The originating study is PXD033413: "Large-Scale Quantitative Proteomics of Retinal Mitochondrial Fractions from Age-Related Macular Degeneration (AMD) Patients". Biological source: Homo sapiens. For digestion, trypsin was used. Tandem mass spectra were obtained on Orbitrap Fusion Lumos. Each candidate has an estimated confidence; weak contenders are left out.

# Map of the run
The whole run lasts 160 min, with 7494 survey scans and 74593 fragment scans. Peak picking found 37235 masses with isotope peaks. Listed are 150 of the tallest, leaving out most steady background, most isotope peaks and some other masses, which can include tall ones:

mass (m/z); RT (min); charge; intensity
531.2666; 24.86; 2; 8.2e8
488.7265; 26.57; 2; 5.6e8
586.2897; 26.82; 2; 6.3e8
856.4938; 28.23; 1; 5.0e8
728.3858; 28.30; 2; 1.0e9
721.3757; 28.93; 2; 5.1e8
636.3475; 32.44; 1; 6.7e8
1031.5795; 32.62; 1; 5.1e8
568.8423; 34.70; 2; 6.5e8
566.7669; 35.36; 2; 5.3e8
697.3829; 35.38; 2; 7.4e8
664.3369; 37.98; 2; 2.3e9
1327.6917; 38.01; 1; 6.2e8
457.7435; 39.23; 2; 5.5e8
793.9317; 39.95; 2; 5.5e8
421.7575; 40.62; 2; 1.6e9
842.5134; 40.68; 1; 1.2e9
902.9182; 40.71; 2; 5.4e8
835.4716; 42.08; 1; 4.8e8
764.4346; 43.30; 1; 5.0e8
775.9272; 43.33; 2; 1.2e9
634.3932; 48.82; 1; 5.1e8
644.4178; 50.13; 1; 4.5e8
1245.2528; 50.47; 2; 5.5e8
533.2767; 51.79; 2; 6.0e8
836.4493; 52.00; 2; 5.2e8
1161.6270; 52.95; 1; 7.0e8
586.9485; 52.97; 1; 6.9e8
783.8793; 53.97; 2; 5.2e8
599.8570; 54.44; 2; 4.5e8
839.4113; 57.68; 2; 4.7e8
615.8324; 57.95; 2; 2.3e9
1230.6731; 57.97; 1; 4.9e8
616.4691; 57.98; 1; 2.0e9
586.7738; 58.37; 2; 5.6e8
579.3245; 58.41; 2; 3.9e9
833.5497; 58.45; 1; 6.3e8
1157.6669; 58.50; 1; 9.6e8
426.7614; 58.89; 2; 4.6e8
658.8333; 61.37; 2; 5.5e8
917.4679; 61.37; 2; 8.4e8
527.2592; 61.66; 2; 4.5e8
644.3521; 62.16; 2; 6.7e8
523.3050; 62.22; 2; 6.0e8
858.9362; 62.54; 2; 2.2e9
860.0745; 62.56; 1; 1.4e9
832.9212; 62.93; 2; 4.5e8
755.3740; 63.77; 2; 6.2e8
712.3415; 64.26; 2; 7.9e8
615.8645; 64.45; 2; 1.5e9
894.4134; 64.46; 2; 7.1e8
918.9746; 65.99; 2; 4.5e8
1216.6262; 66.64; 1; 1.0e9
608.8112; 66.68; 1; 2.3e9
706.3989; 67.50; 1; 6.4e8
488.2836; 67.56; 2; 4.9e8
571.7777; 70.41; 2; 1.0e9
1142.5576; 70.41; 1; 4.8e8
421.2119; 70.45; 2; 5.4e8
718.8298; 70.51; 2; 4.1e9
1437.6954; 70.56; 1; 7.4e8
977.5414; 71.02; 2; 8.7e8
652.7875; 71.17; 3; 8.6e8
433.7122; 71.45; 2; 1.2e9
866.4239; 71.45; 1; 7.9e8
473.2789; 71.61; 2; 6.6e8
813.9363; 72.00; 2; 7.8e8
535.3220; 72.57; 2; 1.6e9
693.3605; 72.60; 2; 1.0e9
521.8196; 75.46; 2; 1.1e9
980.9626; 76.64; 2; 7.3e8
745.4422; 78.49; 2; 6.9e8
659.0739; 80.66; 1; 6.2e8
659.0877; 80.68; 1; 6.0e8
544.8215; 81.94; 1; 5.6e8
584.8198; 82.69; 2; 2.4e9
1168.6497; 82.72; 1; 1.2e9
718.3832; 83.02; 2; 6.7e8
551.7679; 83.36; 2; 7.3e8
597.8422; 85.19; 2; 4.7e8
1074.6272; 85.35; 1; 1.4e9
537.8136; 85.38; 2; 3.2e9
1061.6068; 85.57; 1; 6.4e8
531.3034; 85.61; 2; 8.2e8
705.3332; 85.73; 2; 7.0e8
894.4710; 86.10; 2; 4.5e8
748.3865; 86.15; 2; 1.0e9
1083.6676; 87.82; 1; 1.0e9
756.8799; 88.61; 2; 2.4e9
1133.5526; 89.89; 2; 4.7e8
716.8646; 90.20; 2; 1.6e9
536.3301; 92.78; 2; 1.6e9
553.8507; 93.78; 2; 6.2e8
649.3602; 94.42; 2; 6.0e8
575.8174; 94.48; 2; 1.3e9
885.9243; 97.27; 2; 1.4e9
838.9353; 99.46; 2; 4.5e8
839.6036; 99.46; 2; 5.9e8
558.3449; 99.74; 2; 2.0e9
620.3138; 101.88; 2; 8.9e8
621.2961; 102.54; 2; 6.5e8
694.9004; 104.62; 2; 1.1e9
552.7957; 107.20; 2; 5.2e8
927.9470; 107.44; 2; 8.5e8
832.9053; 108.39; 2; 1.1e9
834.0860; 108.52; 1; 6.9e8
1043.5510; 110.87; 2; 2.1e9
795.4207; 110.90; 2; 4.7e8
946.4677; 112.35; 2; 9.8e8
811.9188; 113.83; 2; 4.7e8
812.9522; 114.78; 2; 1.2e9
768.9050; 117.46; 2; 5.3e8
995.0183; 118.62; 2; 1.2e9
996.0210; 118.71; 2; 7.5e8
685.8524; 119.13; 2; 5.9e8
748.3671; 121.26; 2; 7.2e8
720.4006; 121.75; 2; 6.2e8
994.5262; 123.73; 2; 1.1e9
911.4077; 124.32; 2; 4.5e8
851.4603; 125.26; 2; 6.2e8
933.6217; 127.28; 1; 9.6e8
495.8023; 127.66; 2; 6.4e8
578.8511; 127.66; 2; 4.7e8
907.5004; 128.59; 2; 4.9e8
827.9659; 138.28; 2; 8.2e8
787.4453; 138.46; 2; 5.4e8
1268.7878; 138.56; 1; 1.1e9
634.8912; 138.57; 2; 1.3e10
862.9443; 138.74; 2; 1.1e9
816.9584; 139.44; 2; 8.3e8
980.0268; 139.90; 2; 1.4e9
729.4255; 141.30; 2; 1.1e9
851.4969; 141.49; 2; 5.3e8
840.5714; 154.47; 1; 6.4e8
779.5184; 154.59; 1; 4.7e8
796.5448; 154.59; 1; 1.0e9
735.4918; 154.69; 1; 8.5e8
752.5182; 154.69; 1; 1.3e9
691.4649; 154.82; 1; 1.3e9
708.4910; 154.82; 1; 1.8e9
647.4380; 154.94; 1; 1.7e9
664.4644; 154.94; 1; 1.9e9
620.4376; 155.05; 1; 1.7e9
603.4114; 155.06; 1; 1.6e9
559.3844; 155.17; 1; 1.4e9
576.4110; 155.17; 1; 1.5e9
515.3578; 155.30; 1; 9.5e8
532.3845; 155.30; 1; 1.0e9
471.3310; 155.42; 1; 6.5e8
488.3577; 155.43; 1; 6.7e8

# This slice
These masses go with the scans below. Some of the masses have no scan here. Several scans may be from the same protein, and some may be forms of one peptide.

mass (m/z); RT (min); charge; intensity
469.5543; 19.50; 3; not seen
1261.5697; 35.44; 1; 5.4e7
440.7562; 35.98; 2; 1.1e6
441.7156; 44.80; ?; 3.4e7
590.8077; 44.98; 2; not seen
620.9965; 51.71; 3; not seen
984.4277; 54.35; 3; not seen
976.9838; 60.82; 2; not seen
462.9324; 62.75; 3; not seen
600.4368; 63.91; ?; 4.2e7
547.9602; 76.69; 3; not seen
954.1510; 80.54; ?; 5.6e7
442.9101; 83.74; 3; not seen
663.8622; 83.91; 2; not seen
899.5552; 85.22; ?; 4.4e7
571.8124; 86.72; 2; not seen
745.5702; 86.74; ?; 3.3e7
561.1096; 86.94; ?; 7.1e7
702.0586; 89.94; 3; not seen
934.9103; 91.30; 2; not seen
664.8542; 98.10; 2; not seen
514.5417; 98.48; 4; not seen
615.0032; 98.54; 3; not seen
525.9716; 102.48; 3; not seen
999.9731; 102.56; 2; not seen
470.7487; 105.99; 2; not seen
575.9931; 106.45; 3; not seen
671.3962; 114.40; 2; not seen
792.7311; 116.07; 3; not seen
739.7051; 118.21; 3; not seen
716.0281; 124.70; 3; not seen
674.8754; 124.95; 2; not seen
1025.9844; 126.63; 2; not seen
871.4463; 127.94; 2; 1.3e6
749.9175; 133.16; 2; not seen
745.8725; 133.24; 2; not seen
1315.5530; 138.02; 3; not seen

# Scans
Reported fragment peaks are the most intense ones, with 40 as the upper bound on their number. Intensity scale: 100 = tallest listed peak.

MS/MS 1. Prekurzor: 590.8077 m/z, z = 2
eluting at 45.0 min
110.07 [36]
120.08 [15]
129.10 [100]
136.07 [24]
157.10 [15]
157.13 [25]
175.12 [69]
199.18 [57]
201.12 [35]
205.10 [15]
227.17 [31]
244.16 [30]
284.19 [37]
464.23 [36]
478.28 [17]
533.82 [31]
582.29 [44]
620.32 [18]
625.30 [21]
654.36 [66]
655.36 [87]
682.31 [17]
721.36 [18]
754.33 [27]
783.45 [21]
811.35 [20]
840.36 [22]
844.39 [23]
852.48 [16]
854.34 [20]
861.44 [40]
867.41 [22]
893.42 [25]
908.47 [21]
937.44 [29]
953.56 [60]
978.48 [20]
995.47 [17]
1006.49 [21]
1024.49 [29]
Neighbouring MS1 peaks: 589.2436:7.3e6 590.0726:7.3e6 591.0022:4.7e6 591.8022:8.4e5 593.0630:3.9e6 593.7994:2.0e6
Peaks accounted for: Imm-F 120.08 | Imm-Y 136.07 | y1 175.12 | prec-NH3++ 582.29 | y7 861.44 | b7 893.42 | b8 1006.49 | y8 1024.49
Putative peptide: RYPEEFALR (confidence 0.99)
From: 6-phosphofructo-2-kinase/fructose-2,6-bisphosphatase 2 (PFKFB2, O60825)

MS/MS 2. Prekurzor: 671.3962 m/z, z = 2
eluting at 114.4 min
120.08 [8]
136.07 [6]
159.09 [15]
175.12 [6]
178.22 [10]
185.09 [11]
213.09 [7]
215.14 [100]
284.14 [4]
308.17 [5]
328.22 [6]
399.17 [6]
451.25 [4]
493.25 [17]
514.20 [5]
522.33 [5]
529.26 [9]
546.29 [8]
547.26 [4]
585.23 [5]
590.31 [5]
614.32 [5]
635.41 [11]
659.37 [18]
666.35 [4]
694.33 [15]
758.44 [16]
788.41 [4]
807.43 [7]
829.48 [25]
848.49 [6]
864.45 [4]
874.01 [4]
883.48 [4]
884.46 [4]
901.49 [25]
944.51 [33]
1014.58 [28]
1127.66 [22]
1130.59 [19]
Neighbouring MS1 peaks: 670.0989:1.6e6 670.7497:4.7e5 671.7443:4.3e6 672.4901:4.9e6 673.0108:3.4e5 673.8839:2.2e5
Peaks accounted for: y2 215.14 | b3 308.17 | y3 328.22 | b9++ 451.25 | b5 493.25 | internal PPTLL 522.33 | b6 590.31 | internal PPTLLL 635.41 | b8 788.41 | b9-H2O 883.48 | b9-NH3 884.46 | b9 901.49 | b10 1014.58 | b11 1127.66
Putative peptide: AVHANPPTLLLPV (confidence 0.99)
From: Mannosyl-oligosaccharide glucosidase (MOGS, Q13724)

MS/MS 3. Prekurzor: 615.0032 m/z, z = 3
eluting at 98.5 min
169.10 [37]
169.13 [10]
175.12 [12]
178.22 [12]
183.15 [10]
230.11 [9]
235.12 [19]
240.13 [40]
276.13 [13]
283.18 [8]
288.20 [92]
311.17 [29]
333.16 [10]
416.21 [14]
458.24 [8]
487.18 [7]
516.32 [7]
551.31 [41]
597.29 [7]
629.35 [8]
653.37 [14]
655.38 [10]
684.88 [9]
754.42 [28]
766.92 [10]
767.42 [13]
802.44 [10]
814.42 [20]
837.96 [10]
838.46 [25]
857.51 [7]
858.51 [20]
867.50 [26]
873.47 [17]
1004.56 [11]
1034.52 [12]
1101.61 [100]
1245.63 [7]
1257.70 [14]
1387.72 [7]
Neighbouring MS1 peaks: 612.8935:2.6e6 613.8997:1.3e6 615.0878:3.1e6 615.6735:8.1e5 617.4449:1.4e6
Peaks accounted for: b2 169.10 | y1 175.12 | internal PH 235.12 | b3 240.13 | internal FQ 276.13 | a4 283.18 | y2 288.20 | b4 311.17 | internal FQG 333.16 | b5 458.24 | y4 516.32 | y9++ 551.31 | y11++ 629.35 | y5 653.37 | y12-NH3++ 684.88 | y6 754.42 | y13++ 766.92 | y13++ 13C 767.42 | y14++ 802.44 | y15++ 837.96 | y7 867.50 | y16++ 873.47 | y8 1004.56 | y9 1101.61 | y11 1257.70
Putative peptide: PAAAFQGVPHLTHLDLR (confidence 0.99)
From: Chondroadherin-like protein (CHADL, Q6NUI6)

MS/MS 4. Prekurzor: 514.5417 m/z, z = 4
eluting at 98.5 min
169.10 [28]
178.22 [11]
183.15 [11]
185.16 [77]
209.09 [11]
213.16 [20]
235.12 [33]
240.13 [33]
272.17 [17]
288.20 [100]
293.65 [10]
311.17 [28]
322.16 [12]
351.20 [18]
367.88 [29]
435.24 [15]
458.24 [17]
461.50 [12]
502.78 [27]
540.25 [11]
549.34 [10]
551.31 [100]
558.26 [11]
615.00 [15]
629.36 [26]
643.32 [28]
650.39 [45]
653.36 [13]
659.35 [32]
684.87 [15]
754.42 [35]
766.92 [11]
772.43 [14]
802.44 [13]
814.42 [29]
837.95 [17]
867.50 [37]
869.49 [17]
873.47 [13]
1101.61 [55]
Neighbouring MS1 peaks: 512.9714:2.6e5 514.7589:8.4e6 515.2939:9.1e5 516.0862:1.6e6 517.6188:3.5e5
Compared with scan 3, this peptide measures about 212.15 Da heavier. The peaks in common include that scan's y7, y9, y9++, y11++, y13++, y14++, y15++ and y16++.
Peaks accounted for: internal PA 169.10 | a2 185.16 | b2 213.16 | internal PH 235.12 | internal PAA 240.13 | y2 288.20 | internal PAAA 311.17 | y9+++ 367.88 | internal PAAAF 458.24 | y17++++ 461.50 | y8++ 502.78 | y9++ 551.31 | y17+++ 615.00 | y11++ 629.36 | y12-NH3++ 684.87 | y6 754.42 | y13++ 766.92 | y14++ 802.44 | y15++ 837.95 | y7 867.50 | y16++ 873.47 | y9 1101.61
Putative peptide: VIPAAAFQGVPHLTHLDLR (confidence 0.99)
From: Chondroadherin-like protein (CHADL, Q6NUI6)

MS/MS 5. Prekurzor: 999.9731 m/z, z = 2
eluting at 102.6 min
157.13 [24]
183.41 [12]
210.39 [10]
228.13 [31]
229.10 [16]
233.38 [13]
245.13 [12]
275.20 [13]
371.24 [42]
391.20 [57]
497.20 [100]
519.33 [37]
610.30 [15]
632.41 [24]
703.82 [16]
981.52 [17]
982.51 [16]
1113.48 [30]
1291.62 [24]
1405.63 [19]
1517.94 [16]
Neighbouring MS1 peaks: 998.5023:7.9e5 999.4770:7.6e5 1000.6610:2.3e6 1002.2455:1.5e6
Peaks accounted for: a2 157.13 | y2 275.20 | y4 519.33 | y5 632.41 | y11 1291.62 | y12 1405.63
Putative peptide: ALFDFNGNDEEDLPFKK (confidence 0.90)
From: Adapter molecule crk (CRK, P46108)

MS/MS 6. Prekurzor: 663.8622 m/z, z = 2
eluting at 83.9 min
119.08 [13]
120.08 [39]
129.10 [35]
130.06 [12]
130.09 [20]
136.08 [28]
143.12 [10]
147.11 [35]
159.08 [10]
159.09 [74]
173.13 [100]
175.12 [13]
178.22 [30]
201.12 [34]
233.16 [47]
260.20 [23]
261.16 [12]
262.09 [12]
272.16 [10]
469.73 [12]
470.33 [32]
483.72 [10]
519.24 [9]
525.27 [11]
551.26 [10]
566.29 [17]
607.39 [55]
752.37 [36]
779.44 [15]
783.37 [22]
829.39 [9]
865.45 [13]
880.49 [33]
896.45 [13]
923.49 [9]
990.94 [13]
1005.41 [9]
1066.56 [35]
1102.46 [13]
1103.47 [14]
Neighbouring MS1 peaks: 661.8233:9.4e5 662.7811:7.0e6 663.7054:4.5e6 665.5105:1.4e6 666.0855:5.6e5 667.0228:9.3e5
Peaks accounted for: Imm-F 120.08 | y1-H2O 129.10 | y1-NH3 130.09 | y1 147.11 | internal TG 159.08 | Imm-W 159.09 | a2 233.16 | y2 260.20 | b2 261.16 | y9-NH3++ 525.27 | y5 607.39 | y7 779.44 | y8 880.49 | y9 1066.56
Putative peptide: LFWTGDPHLIK (confidence 0.99)
From: NBAS subunit of NRZ tethering complex (NBAS, A2RRP1)

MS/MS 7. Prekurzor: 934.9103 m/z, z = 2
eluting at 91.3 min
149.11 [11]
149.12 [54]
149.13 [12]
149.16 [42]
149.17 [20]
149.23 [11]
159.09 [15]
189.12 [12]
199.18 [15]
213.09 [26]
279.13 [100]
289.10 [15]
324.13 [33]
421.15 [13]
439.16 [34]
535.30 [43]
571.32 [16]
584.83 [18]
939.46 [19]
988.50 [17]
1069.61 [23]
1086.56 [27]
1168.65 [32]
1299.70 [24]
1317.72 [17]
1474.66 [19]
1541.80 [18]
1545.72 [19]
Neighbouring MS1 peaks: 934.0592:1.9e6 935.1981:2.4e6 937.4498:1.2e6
Peaks accounted for: b3 324.13 | y12 1474.66 | y13 1545.72
Putative peptide: ADHAYC[+57.0215]C[+57.0215]IEMGLGMIK (confidence 0.60) / something else (confidence 0.40)
From: Adenylate cyclase type 9 (ADCY9, O60503), if the peptide is right

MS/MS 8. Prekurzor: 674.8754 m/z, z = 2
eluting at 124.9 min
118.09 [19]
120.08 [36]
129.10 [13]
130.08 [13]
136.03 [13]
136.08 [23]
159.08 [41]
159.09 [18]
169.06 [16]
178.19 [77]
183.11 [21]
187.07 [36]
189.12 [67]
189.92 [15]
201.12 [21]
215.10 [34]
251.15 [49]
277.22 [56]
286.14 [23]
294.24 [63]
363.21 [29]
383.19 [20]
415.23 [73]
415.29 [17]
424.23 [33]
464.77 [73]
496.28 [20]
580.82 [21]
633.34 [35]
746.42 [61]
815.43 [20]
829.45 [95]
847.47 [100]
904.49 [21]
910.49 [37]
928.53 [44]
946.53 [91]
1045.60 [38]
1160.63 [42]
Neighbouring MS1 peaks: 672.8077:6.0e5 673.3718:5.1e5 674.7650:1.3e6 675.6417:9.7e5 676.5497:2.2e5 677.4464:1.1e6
Peaks accounted for: y1 118.09 | internal DA-CO 159.08 | internal TV-H2O 183.11 | internal DA 187.07 | y2 189.12 | internal TV 201.12 | internal VD 215.10 | b2 251.15 | y3-H2O 286.14 | internal PGDL 383.19 | b8-H2O++ 415.23 | b8++ 424.23 | b9-H2O++ 464.77 | internal PGDLI 496.28 | b11++ 580.82 | b6 633.34 | b7 746.42 | b8-H2O 829.45 | b8 847.47 | b9-H2O 928.53 | b9 946.53 | b10 1045.60 | b11 1160.63
Putative peptide: LHPGDLITVVDAV (confidence 0.99)
From: NBAS subunit of NRZ tethering complex (NBAS, A2RRP1)

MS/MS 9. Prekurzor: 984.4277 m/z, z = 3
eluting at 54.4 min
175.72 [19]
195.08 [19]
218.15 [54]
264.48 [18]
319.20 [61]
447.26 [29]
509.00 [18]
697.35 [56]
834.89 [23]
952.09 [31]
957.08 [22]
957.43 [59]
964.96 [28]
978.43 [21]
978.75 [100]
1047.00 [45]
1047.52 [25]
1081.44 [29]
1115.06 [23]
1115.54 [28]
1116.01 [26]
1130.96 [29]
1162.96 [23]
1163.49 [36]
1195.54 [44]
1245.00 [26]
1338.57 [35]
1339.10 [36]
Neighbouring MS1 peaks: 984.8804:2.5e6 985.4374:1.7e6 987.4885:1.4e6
Peaks accounted for: y2 218.15 | y3 319.20 | y4 447.26 | y12++ 697.35 | y14++ 834.89 | y16++ 964.96 | prec-H2O+++ 978.43 | prec-NH3+++ 978.75 | b19-NH3++ 1162.96 | y22++ 1338.57
Putative peptide: QM[+15.9949]GTEC[+57.0215]HYFIC[+57.0215]DVGNREEVYQTAK (confidence 0.90)
From: Short-chain dehydrogenase/reductase 3 (DHRS3, O75911)

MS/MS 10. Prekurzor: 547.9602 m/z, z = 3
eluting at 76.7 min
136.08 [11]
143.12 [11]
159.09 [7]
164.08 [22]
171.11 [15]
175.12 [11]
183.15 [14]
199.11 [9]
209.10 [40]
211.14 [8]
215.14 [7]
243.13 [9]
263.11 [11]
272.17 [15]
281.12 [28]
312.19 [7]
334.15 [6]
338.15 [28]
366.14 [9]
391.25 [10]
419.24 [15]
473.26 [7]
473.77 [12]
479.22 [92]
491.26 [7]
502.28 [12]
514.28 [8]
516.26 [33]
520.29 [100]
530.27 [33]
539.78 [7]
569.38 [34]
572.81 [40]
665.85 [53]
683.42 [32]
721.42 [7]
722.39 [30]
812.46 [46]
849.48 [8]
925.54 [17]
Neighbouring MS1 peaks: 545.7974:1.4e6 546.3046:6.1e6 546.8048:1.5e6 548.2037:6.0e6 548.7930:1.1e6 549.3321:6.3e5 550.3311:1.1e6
Peaks accounted for: Imm-W 159.09 | a2 171.11 | y1 175.12 | b2 199.11 | b3 312.19 | y14+++ 514.28 | y10++ 516.26 | y11++ 572.81 | y12++ 665.85 | y13++ 722.39
Putative peptide: TPLWIGLAGEEGSRR (confidence 0.90)
From: C-type mannose receptor 2 (MRC2, Q9UBG0)

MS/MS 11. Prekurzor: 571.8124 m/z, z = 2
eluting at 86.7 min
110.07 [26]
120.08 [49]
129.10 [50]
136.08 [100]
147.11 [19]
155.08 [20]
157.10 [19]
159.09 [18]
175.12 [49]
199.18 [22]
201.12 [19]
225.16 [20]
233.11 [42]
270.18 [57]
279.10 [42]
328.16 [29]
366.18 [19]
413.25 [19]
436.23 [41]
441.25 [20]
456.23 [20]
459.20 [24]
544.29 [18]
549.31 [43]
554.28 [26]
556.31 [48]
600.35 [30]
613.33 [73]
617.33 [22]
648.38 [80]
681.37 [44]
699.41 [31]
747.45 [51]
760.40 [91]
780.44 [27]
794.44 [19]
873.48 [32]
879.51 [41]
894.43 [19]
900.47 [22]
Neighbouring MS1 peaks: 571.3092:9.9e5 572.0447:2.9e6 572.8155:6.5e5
Peaks accounted for: Imm-H 110.07 | Imm-Y 136.08 | y2 233.11 | b5 436.23 | b6 549.31 | b7 648.38 | b8 747.45
Putative peptide: GAHGIIVVYDV (confidence 0.99)
From: Ras-related protein Rab-1A (RAB1A, P62820) (or a close relative)

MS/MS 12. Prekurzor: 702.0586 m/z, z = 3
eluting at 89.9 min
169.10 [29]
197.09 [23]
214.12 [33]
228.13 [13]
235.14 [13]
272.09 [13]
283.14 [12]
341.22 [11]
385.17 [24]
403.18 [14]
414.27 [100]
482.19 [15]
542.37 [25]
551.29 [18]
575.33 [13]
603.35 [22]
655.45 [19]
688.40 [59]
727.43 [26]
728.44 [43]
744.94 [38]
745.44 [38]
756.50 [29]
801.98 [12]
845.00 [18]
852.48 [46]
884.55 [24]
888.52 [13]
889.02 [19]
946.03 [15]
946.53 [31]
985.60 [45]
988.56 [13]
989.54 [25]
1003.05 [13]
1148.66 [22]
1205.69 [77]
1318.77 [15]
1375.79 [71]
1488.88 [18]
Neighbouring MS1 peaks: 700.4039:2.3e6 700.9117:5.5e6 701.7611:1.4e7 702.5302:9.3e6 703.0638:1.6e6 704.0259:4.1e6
Peaks accounted for: b3 341.22 | y7 946.53 | y16++ 1003.05
Putative peptide: VLQEPLLHDIRKSVDWR (confidence 0.60) / something else (confidence 0.40)
From: Putative inactive cathepsin L-like protein CTSL3P (CTSL3P, Q5NE16), if the peptide is right

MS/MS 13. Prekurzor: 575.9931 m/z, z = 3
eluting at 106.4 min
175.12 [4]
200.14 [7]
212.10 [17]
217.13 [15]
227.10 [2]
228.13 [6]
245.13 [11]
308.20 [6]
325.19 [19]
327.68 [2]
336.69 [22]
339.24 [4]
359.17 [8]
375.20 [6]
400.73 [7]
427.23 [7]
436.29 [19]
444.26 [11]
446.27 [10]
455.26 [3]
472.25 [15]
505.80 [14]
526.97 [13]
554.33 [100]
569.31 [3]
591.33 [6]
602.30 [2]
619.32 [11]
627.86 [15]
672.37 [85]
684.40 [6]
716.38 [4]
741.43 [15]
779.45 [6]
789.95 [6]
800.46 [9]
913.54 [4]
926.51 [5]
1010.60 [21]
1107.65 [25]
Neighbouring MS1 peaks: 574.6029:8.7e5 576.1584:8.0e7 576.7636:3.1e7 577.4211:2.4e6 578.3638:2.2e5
Peaks accounted for: y1 175.12 | internal NL-CO 200.14 | internal PN 212.10 | a2 217.13 | internal PE 227.10 | internal NL 228.13 | b2 245.13 | internal PPL 308.20 | internal PNL 325.19 | y6-H2O++ 327.68 | y6++ 336.69 | internal PLK 339.24 | b3 359.17 | internal NLF 375.20 | y7++ 400.73 | internal PPLK 436.29 | a4 444.26 | y4 446.27 | internal LFPP 455.26 | b4 472.25 | y9++ 505.80 | y14+++ 526.97 | y10++ 554.33 | internal PNLFP 569.31 | a5 591.33 | b5-NH3 602.30 | b5 619.32 | y11++ 627.86 | y6 672.37 | y12++ 684.40 | b6 716.38 | y13++ 741.43 | y14++ 789.95 | y7 800.46 | y8 913.54 | b8 926.51 | y9 1010.60 | y10 1107.65
Putative peptide: FPNLFPPLKPETVAR (confidence 0.99)
From: Short-chain dehydrogenase/reductase 3 (DHRS3, O75911)

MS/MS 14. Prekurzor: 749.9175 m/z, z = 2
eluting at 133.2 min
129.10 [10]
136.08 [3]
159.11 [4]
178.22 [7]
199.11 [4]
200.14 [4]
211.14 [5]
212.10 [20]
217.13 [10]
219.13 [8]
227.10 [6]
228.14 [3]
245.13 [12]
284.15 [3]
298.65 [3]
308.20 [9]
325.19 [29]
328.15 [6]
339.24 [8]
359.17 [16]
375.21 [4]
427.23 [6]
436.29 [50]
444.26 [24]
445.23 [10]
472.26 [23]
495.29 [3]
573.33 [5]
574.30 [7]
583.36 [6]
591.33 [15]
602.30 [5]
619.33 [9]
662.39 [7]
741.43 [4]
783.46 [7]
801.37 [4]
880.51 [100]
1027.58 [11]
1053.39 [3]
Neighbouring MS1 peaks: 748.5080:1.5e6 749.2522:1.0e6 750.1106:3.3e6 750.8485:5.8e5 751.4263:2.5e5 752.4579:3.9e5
Against scan 13, the neutral mass is about 227.14 Da lighter. Recurring here: scan 13's b2, b3, b4 and b5. Moved by the same mass: scan 13's y4 to 219.13 (y2 here), y6 to 445.23 (y4 here), y7 to 573.33 (y5 here), y9 to 783.46 (y7 here), y10 to 880.51 (y8 here).
Peaks accounted for: internal PE-CO 199.11 | internal NL-CO 200.14 | internal PL 211.14 | internal PN 212.10 | a2 217.13 | y2 219.13 | internal PE 227.10 | internal NL 228.14 | b2 245.13 | internal PPL 308.20 | internal PNL 325.19 | internal PET 328.15 | internal PLK 339.24 | b3 359.17 | internal PPLK 436.29 | a4 444.26 | y4 445.23 | b4 472.26 | y5 573.33 | a5 591.33 | b5-NH3 602.30 | b5 619.33 | internal PPLKPE 662.39 | y7 783.46 | y8 880.51 | y9 1027.58
Putative peptide: FPNLFPPLKPETV (confidence 0.99)
From: Short-chain dehydrogenase/reductase 3 (DHRS3, O75911)

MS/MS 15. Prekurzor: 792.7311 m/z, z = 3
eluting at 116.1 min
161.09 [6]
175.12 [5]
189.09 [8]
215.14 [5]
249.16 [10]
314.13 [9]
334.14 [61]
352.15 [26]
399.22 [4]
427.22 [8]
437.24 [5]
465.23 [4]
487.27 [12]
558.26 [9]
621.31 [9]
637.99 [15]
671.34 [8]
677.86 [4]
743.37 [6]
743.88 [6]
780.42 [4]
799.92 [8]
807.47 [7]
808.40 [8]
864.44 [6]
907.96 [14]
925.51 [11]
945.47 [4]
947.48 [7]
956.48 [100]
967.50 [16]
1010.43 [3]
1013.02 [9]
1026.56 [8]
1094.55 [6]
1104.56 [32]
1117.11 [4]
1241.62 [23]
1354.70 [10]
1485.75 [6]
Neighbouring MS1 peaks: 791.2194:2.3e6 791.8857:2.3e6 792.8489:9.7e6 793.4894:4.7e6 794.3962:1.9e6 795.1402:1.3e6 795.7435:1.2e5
Peaks accounted for: a2 161.09 | y1 175.12 | b2 189.09 | internal LT 215.14 | internal PSE 314.13 | b3-H2O 334.14 | b3 352.15 | internal LPSE 427.22 | a4 437.24 | b4 465.23 | internal PSEIM 558.26 | y10++ 621.31 | internal PSEIML 671.34 | y11++ 677.86 | y12++ 743.37 | y12++ 13C 743.88 | y13++ 799.92 | y7 807.47 | y14++ 864.44 | y15++ 907.96 | y16-H2O++ 947.48 | y16++ 956.48 | y8 967.50 | y17++ 1013.02 | y18++ 1094.55 | y9 1104.56 | y10 1241.62 | y11 1354.70 | y12 1485.75
Putative peptide: TSYLPSEIMLHHC[+57.0215]FASLLTR (confidence 0.99)
From: Inward rectifier potassium channel 13 (KCNJ13, O60928)

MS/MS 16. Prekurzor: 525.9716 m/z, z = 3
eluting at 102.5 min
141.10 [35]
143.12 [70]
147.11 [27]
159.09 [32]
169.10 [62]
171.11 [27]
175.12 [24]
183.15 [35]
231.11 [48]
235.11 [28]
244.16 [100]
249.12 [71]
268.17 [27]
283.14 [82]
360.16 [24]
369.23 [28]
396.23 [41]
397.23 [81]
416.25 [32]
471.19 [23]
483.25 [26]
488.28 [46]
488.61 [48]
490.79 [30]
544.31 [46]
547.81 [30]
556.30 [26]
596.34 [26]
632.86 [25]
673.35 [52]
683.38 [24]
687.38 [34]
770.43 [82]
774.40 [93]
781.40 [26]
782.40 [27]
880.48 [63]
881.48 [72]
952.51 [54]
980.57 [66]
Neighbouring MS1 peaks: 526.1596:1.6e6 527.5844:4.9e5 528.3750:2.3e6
Peaks accounted for: y1 175.12 | a2 183.15 | internal PTGIN 483.25 | y13+++ 488.28 | y13+++ 13C 488.61 | y8++ 490.79 | y9++ 547.81 | y4 556.30 | b6 596.34 | y11++ 632.86 | y12++ 683.38 | y6 770.43 | y8 980.57
Putative peptide: LPTGINPLTLHIMR (confidence 0.99)
From: WD repeat-containing protein 44 (WDR44, Q5JSH3)

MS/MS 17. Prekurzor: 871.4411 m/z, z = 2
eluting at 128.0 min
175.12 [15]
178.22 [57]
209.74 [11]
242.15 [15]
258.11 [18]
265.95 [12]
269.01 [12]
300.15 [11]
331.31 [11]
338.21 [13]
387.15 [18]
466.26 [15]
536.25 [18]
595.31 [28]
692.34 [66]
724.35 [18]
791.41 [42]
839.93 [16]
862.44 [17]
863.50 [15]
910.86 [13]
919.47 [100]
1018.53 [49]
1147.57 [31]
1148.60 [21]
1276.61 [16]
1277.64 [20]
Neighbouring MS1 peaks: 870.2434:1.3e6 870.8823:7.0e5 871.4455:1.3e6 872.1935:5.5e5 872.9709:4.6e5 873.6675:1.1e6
Peaks accounted for: y1 175.12 | internal LQ 242.15 | internal QE 258.11 | b3 338.21 | internal QEE 387.15 | b4 466.26 | y4 536.25 | b5 595.31 | y6 692.34 | b6 724.35 | y7 791.41 | y8 862.44 | y9 919.47 | y10 1018.53 | y11 1147.57 | y12 1276.61
Putative peptide: [-17.0265]-QLLQEEVGAVGVETMR (confidence 0.99)
From: Probable D-lactate dehydrogenase, mitochondrial (LDHD, Q86WU2)

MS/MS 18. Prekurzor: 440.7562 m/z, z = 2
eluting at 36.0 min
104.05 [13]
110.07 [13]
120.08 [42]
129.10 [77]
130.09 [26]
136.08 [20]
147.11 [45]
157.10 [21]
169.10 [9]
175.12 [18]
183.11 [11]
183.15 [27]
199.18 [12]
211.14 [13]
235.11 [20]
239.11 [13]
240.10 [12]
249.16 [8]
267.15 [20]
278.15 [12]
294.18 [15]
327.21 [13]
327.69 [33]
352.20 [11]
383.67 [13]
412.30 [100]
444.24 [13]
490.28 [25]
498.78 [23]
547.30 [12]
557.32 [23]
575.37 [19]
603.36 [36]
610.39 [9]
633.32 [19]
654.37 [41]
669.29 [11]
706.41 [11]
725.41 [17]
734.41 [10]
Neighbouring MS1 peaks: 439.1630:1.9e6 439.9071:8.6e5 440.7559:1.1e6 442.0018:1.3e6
Peaks accounted for: Imm-M 104.05 | y1-H2O 129.10 | y1-NH3 130.09 | Imm-Y 136.08 | y1 147.11 | y2 278.15 | b4 490.28 | a5 575.37 | b5 603.36 | b6 734.41
Putative peptide: RGYLLMK (confidence 0.90)
From: G-protein coupled receptor-associated protein LMBRD2 (LMBRD2, Q68DH5)

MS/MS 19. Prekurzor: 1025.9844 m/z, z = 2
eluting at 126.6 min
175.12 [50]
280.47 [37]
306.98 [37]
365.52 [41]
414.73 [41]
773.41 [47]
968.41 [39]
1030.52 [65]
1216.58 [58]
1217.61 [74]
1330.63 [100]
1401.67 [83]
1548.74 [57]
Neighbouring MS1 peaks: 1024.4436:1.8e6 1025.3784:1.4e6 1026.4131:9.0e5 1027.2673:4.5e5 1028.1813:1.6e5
Peaks accounted for: y1 175.12 | y7 773.41 | y9 1030.52 | y10 1216.58 | y11 1330.63 | y12 1401.67 | y13 1548.74
Putative peptide: LGTAC[+57.0215]FANWQEAAEVLDR (confidence 0.90)
From: Nucleoredoxin-like protein 1 (NXNL1, Q96CM4)

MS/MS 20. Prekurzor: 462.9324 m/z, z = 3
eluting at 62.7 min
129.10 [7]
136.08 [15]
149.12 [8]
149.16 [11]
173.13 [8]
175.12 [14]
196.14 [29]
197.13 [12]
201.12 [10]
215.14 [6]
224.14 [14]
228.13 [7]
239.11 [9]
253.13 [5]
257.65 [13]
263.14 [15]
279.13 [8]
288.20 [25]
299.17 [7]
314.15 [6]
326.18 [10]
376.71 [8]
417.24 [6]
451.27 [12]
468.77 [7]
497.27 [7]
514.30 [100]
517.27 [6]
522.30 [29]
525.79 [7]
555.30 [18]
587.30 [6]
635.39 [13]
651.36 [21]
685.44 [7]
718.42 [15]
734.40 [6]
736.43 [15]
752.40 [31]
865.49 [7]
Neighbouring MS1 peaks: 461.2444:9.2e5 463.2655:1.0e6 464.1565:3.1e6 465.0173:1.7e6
Peaks accounted for: y1 175.12 | y5++ 376.71 | b4 451.27 | y7++ 468.77 | b5 522.30 | b6 635.39 | y5 752.40 | y6 865.49
Putative peptide: LHSLALHFRHR (confidence 0.90)
From: FERM domain-containing protein 4A (FRMD4A, Q9P2Q2)

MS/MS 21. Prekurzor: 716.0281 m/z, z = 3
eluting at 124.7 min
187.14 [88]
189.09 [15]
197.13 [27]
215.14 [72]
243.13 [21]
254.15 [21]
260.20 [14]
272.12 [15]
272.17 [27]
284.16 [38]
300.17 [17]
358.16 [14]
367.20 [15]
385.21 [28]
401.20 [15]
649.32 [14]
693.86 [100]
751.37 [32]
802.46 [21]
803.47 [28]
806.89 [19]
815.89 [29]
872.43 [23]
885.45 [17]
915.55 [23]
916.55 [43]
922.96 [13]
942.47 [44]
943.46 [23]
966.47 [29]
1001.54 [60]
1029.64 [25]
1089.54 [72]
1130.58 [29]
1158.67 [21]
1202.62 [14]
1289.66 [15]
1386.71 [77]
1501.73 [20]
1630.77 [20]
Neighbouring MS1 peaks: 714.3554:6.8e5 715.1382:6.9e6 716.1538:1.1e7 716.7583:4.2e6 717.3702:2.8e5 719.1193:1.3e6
Peaks accounted for: a2 187.14 | internal TS 189.09 | b2-H2O 197.13 | b2 215.14 | internal IE 243.13 | y2 260.20 | b3-H2O 284.16 | internal IED 358.16 | b4-H2O 385.21 | y5 649.32 | y12++ 693.86 | y13++ 751.37 | y14-H2O++ 806.89 | y14++ 815.89 | y15++ 872.43 | y7 885.45 | y16++ 922.96 | y8 942.47 | y17++ 966.47 | y9 1089.54 | y10 1202.62 | y11 1289.66 | y12 1386.71 | y13 1501.73 | y14 1630.77
Putative peptide: ITSTIEDPSIFGHVEEMLK (confidence 0.99)
From: Acyl-CoA synthetase short-chain family member 3, mitochondrial (ACSS3, Q9H6R3)

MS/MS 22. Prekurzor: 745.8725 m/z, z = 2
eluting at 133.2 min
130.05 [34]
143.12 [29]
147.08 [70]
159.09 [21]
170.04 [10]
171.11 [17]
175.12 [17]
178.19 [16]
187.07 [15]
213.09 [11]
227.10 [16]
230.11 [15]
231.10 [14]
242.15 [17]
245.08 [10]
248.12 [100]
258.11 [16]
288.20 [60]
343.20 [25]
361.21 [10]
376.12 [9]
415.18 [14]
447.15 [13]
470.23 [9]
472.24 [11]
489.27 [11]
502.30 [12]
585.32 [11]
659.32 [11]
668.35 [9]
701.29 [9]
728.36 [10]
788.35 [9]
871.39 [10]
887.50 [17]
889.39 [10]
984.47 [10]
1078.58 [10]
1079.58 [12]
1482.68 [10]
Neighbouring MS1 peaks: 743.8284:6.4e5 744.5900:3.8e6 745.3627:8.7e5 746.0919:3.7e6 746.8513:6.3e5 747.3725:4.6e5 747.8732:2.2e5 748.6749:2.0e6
Peaks accounted for: y1-NH3 130.05 | a2 143.12 | y1 147.08 | b2 171.11 | y2-H2O 230.11 | y2-NH3 231.10 | internal LQ 242.15 | internal ED 245.08 | y2 248.12 | y3-H2O 343.20 | y3 361.21 | internal EDM 376.12 | b4 415.18 | y4-NH3 472.24 | y4 489.27 | y5-NH3 585.32 | b7 788.35 | b8-H2O 871.39 | b8 889.39 | b9-H2O 984.47
Putative peptide: AVEDMLETLQITQ (confidence 0.99)
From: ER membrane protein complex subunit 2 (EMC2, Q15006)

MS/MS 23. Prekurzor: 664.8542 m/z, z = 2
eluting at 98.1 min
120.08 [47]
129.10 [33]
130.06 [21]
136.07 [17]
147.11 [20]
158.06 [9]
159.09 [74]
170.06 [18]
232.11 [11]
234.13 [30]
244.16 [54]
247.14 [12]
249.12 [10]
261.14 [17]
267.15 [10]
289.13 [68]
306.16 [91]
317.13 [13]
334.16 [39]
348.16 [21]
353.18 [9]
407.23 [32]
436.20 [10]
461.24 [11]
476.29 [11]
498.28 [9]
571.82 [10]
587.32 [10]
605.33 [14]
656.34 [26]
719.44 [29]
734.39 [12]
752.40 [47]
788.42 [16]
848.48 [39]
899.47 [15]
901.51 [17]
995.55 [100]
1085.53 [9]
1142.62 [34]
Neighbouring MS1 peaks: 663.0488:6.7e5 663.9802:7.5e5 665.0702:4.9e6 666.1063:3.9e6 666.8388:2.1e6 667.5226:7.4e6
Peaks accounted for: Imm-F 120.08 | y1-H2O 129.10 | Imm-Y 136.07 | y1 147.11 | Imm-W 159.09 | y2 244.16 | a2 306.16 | b2 334.16 | internal FEA 348.16 | y3 407.23 | internal FEAL 461.24 | internal ALKY 476.29 | y8++ 498.28 | y9++ 571.82 | prec-NH3++ 656.34 | y6 719.44 | y7 848.48 | y8 995.55 | b8 1085.53 | y9 1142.62
Putative peptide: WFFEALKYPK (confidence 0.99)
From: TLC domain-containing protein 4 (TLCD4, Q96MV1)

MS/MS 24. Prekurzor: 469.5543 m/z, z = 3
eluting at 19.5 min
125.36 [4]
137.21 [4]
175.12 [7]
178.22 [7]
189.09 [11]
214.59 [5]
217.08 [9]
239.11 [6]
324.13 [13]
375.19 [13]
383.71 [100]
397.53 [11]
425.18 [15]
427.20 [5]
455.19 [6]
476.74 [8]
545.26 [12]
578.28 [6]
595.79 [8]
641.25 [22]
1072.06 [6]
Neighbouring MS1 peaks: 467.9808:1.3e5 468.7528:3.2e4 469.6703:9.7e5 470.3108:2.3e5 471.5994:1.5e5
Peaks accounted for: y1 175.12 | a2 189.09 | b2 217.08 | internal TH 239.11 | internal HAD 324.13 | y6-NH3++ 375.19 | y6++ 383.71 | y10+++ 397.53 | internal THAD 425.18 | a4 427.20 | b4 455.19 | y8++ 476.74 | y9++ 545.26 | y10++ 595.79 | b6 641.25
Putative peptide: SETHADPHNSRR (confidence 0.90)
From: Stearoyl-CoA desaturase (SCD, O00767)

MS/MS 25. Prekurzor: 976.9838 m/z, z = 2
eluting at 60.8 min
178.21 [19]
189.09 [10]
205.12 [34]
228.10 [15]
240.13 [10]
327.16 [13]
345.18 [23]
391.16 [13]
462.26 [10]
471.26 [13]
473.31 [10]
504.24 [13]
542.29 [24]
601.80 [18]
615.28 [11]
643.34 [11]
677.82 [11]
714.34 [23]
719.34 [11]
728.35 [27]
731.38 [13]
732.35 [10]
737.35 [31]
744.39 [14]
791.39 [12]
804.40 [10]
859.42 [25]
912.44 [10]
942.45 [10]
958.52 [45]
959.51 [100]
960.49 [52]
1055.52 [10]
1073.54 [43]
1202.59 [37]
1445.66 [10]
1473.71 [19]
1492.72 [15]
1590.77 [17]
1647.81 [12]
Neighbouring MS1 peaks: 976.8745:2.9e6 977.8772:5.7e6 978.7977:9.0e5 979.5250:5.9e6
Peaks accounted for: internal ST 189.09 | y2 205.12 | b2-H2O 240.13 | y4-H2O 345.18 | y5 462.26 | b4 471.26 | b5 542.29 | b11++ 601.80 | b6 643.34 | b14-H2O++ 737.35 | b7 744.39 | b8 859.42 | b9-H2O 942.45 | b10-H2O 1055.52 | b10 1073.54 | b11 1202.59 | b14-H2O 1473.71 | b15 1590.77 | b16 1647.81
Putative peptide: KENVATTDTLESTTVGTSV (confidence 0.99)
From: Lysine--tRNA ligase (KARS1, Q15046)

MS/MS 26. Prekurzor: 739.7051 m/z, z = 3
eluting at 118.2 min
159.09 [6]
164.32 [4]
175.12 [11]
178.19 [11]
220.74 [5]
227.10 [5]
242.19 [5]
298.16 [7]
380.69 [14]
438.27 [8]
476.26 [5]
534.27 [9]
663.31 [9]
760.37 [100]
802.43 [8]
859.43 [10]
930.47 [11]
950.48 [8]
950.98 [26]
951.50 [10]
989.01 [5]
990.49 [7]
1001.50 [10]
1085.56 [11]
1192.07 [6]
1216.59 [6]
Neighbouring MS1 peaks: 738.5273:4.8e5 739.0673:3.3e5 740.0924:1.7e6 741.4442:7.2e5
Peaks accounted for: y1 175.12 | internal PE 227.10 | internal LK 242.19 | y6++ 380.69 | y4 534.27 | y5 663.31 | y6 760.37 | y7 859.43 | y8 930.47 | y9 1001.50 | b10 1085.56 | b11 1216.59
Putative peptide: GDC[+57.0215]TVLKPTLMAAVPEIMDR (confidence 0.90)
From: Long-chain-fatty-acid--CoA ligase 4 (ACSL4, O60488)

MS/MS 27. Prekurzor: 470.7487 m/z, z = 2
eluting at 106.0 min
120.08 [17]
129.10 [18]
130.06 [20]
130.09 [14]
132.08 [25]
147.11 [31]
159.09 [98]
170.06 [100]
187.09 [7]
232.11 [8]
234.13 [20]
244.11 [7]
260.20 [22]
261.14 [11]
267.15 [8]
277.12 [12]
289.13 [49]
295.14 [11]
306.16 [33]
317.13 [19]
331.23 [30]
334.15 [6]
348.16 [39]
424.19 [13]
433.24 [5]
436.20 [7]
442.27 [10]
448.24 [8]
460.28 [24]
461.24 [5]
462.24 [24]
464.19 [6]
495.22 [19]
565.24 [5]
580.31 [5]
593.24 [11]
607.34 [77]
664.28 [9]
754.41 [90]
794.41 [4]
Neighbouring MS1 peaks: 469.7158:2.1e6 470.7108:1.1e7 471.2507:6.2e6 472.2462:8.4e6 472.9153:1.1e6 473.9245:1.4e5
Relative to scan 23, the neutral mass is about 388.21 Da lighter. The peaks in common include scan 23's b2 and y1. Moved by the same mass: scan 23's y6 to 331.23 (y3 here), y7 to 460.28 (y4 here), y8 to 607.34 (y5 here), y9 to 754.41 (y6 here).
Peaks accounted for: Imm-F 120.08 | y1-H2O 129.10 | y1-NH3 130.09 | y1 147.11 | Imm-W 159.09 | y2 260.20 | internal FF-CO 267.15 | internal FE 277.12 | internal FF 295.14 | a2 306.16 | y3 331.23 | b2 334.15 | internal FEA 348.16 | internal FFE 424.19 | y4-H2O 442.27 | y4 460.28 | internal FEAL 461.24 | prec-NH3++ 462.24 | internal FFEA 495.22 | y5 607.34 | y6 754.41
Putative peptide: WFFEALK (confidence 0.99)
From: TLC domain-containing protein 4 (TLCD4, Q96MV1)

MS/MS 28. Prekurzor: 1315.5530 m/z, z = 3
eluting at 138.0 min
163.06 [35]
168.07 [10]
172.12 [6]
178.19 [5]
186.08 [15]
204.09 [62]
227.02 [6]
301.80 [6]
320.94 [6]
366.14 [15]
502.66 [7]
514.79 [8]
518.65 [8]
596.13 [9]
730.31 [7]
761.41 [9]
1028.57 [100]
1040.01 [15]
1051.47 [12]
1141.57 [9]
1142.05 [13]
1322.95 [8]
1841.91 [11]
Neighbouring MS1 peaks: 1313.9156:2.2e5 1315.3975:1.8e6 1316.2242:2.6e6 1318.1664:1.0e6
Peaks accounted for: none
Putative peptide: none found

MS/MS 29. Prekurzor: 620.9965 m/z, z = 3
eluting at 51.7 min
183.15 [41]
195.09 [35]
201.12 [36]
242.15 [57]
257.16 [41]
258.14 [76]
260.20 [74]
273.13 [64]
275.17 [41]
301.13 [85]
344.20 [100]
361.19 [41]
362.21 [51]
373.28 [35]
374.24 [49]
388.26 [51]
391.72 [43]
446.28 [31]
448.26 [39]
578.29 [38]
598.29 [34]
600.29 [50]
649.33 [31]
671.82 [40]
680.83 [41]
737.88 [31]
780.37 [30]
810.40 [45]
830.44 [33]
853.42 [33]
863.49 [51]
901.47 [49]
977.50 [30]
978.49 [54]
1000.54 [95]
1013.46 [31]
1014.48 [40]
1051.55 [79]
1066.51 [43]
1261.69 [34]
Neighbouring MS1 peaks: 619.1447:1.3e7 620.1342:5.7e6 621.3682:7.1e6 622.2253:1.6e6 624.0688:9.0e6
Peaks accounted for: y2-H2O 257.16 | y2-NH3 258.14 | a2 273.13 | y2 275.17 | b2 301.13 | internal TFI-H2O 344.20 | internal TFI 362.21 | internal FII 374.24 | y3 388.26 | b12-H2O++ 598.29 | b5 600.29 | b13-H2O++ 671.82 | b13++ 680.83 | y8 863.49 | y10 1051.55 | y12 1261.69
Putative peptide: HYGNKPIGMGGTFIIQK (confidence 0.90)
From: Ester hydrolase C11orf54 (C11orf54, Q9H0W9)

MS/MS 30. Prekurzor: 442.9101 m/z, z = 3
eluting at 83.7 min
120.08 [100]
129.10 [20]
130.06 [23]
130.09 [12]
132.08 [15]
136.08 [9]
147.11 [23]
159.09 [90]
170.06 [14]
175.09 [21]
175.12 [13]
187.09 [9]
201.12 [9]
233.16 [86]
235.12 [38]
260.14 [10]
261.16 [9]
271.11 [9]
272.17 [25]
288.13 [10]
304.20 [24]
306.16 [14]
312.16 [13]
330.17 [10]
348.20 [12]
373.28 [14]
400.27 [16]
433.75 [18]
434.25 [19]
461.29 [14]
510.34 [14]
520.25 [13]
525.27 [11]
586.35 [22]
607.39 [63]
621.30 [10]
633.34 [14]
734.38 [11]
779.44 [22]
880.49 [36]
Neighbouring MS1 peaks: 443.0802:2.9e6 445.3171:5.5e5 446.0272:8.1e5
The same neutral mass as scan 6, in a different charge state and at about the same time. Recurring here: scan 6's b2, y1, y5, y7 and y8.
Peaks accounted for: Imm-F 120.08 | y1-H2O 129.10 | y1-NH3 130.09 | y1 147.11 | Imm-W 159.09 | a2 233.16 | internal PH 235.12 | internal WT-CO 260.14 | b2 261.16 | internal WT 288.13 | y5++ 304.20 | internal PHL 348.20 | y3 373.28 | internal PHLI 461.29 | y4 510.34 | y5 607.39 | y7 779.44 | y8 880.49
Putative peptide: LFWTGDPHLIK (confidence 0.99)
From: NBAS subunit of NRZ tethering complex (NBAS, A2RRP1)

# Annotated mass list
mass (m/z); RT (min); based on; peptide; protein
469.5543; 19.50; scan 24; SETHADPHNSRR; SCD
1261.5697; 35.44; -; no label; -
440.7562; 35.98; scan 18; RGYLLMK; LMBRD2
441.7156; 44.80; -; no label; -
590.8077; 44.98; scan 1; RYPEEFALR; PFKFB2
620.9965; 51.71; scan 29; HYGNKPIGMGGTFIIQK; C11orf54
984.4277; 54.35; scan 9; QM[+15.9949]GTEC[+57.0215]HYFIC[+57.0215]DVGNREEVYQTAK; DHRS3
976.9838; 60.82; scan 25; KENVATTDTLESTTVGTSV; KARS1
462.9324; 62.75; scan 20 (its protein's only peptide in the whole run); LHSLALHFRHR; FRMD4A (rests on one peptide)
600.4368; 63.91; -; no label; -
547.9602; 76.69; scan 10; TPLWIGLAGEEGSRR; MRC2
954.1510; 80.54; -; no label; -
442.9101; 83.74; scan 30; LFWTGDPHLIK; NBAS
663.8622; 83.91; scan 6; LFWTGDPHLIK; NBAS
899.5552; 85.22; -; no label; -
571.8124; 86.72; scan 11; GAHGIIVVYDV; RAB1A (or a close relative)
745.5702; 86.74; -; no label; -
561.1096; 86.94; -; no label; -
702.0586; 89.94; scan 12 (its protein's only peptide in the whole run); VLQEPLLHDIRKSVDWR (uncertain); CTSL3P, if the peptide is right (rests on one peptide)
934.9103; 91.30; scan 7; ADHAYC[+57.0215]C[+57.0215]IEMGLGMIK (uncertain); ADCY9, if the peptide is right
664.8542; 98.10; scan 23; WFFEALKYPK; TLCD4
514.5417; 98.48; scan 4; VIPAAAFQGVPHLTHLDLR; CHADL
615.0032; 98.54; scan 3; PAAAFQGVPHLTHLDLR; CHADL
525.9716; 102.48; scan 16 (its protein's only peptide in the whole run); LPTGINPLTLHIMR; WDR44 (rests on one peptide)
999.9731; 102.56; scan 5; ALFDFNGNDEEDLPFKK; CRK
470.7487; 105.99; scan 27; WFFEALK; TLCD4
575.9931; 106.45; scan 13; FPNLFPPLKPETVAR; DHRS3
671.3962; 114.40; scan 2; AVHANPPTLLLPV; MOGS
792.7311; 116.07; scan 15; TSYLPSEIMLHHC[+57.0215]FASLLTR; KCNJ13
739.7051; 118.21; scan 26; GDC[+57.0215]TVLKPTLMAAVPEIMDR; ACSL4
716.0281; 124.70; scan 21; ITSTIEDPSIFGHVEEMLK; ACSS3
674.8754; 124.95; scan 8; LHPGDLITVVDAV; NBAS
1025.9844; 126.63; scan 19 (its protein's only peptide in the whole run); LGTAC[+57.0215]FANWQEAAEVLDR; NXNL1 (rests on one peptide)
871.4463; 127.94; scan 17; [-17.0265]-QLLQEEVGAVGVETMR; LDHD
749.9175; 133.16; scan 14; FPNLFPPLKPETV; DHRS3
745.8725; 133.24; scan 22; AVEDMLETLQITQ; EMC2
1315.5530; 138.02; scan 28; no label; -

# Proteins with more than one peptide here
- Scans 3 and 4: 2 peptides of Chondroadherin-like protein (CHADL, Q6NUI6). These scans cover residues 76-94 of its 762 residues.
- Scans 6, 8 and 30: 2 peptides of NBAS subunit of NRZ tethering complex (NBAS, A2RRP1). These scans cover residues 1854-1864 and 1887-1899 of its 2371 residues.
- Scans 9, 13 and 14: 3 peptides of Short-chain dehydrogenase/reductase 3 (DHRS3, O75911). These scans cover residues 85-108 and 234-248 of its 302 residues.
- Scans 23 and 27: 2 peptides of TLC domain-containing protein 4 (TLCD4, Q96MV1). These scans cover residues 159-168 of its 263 residues.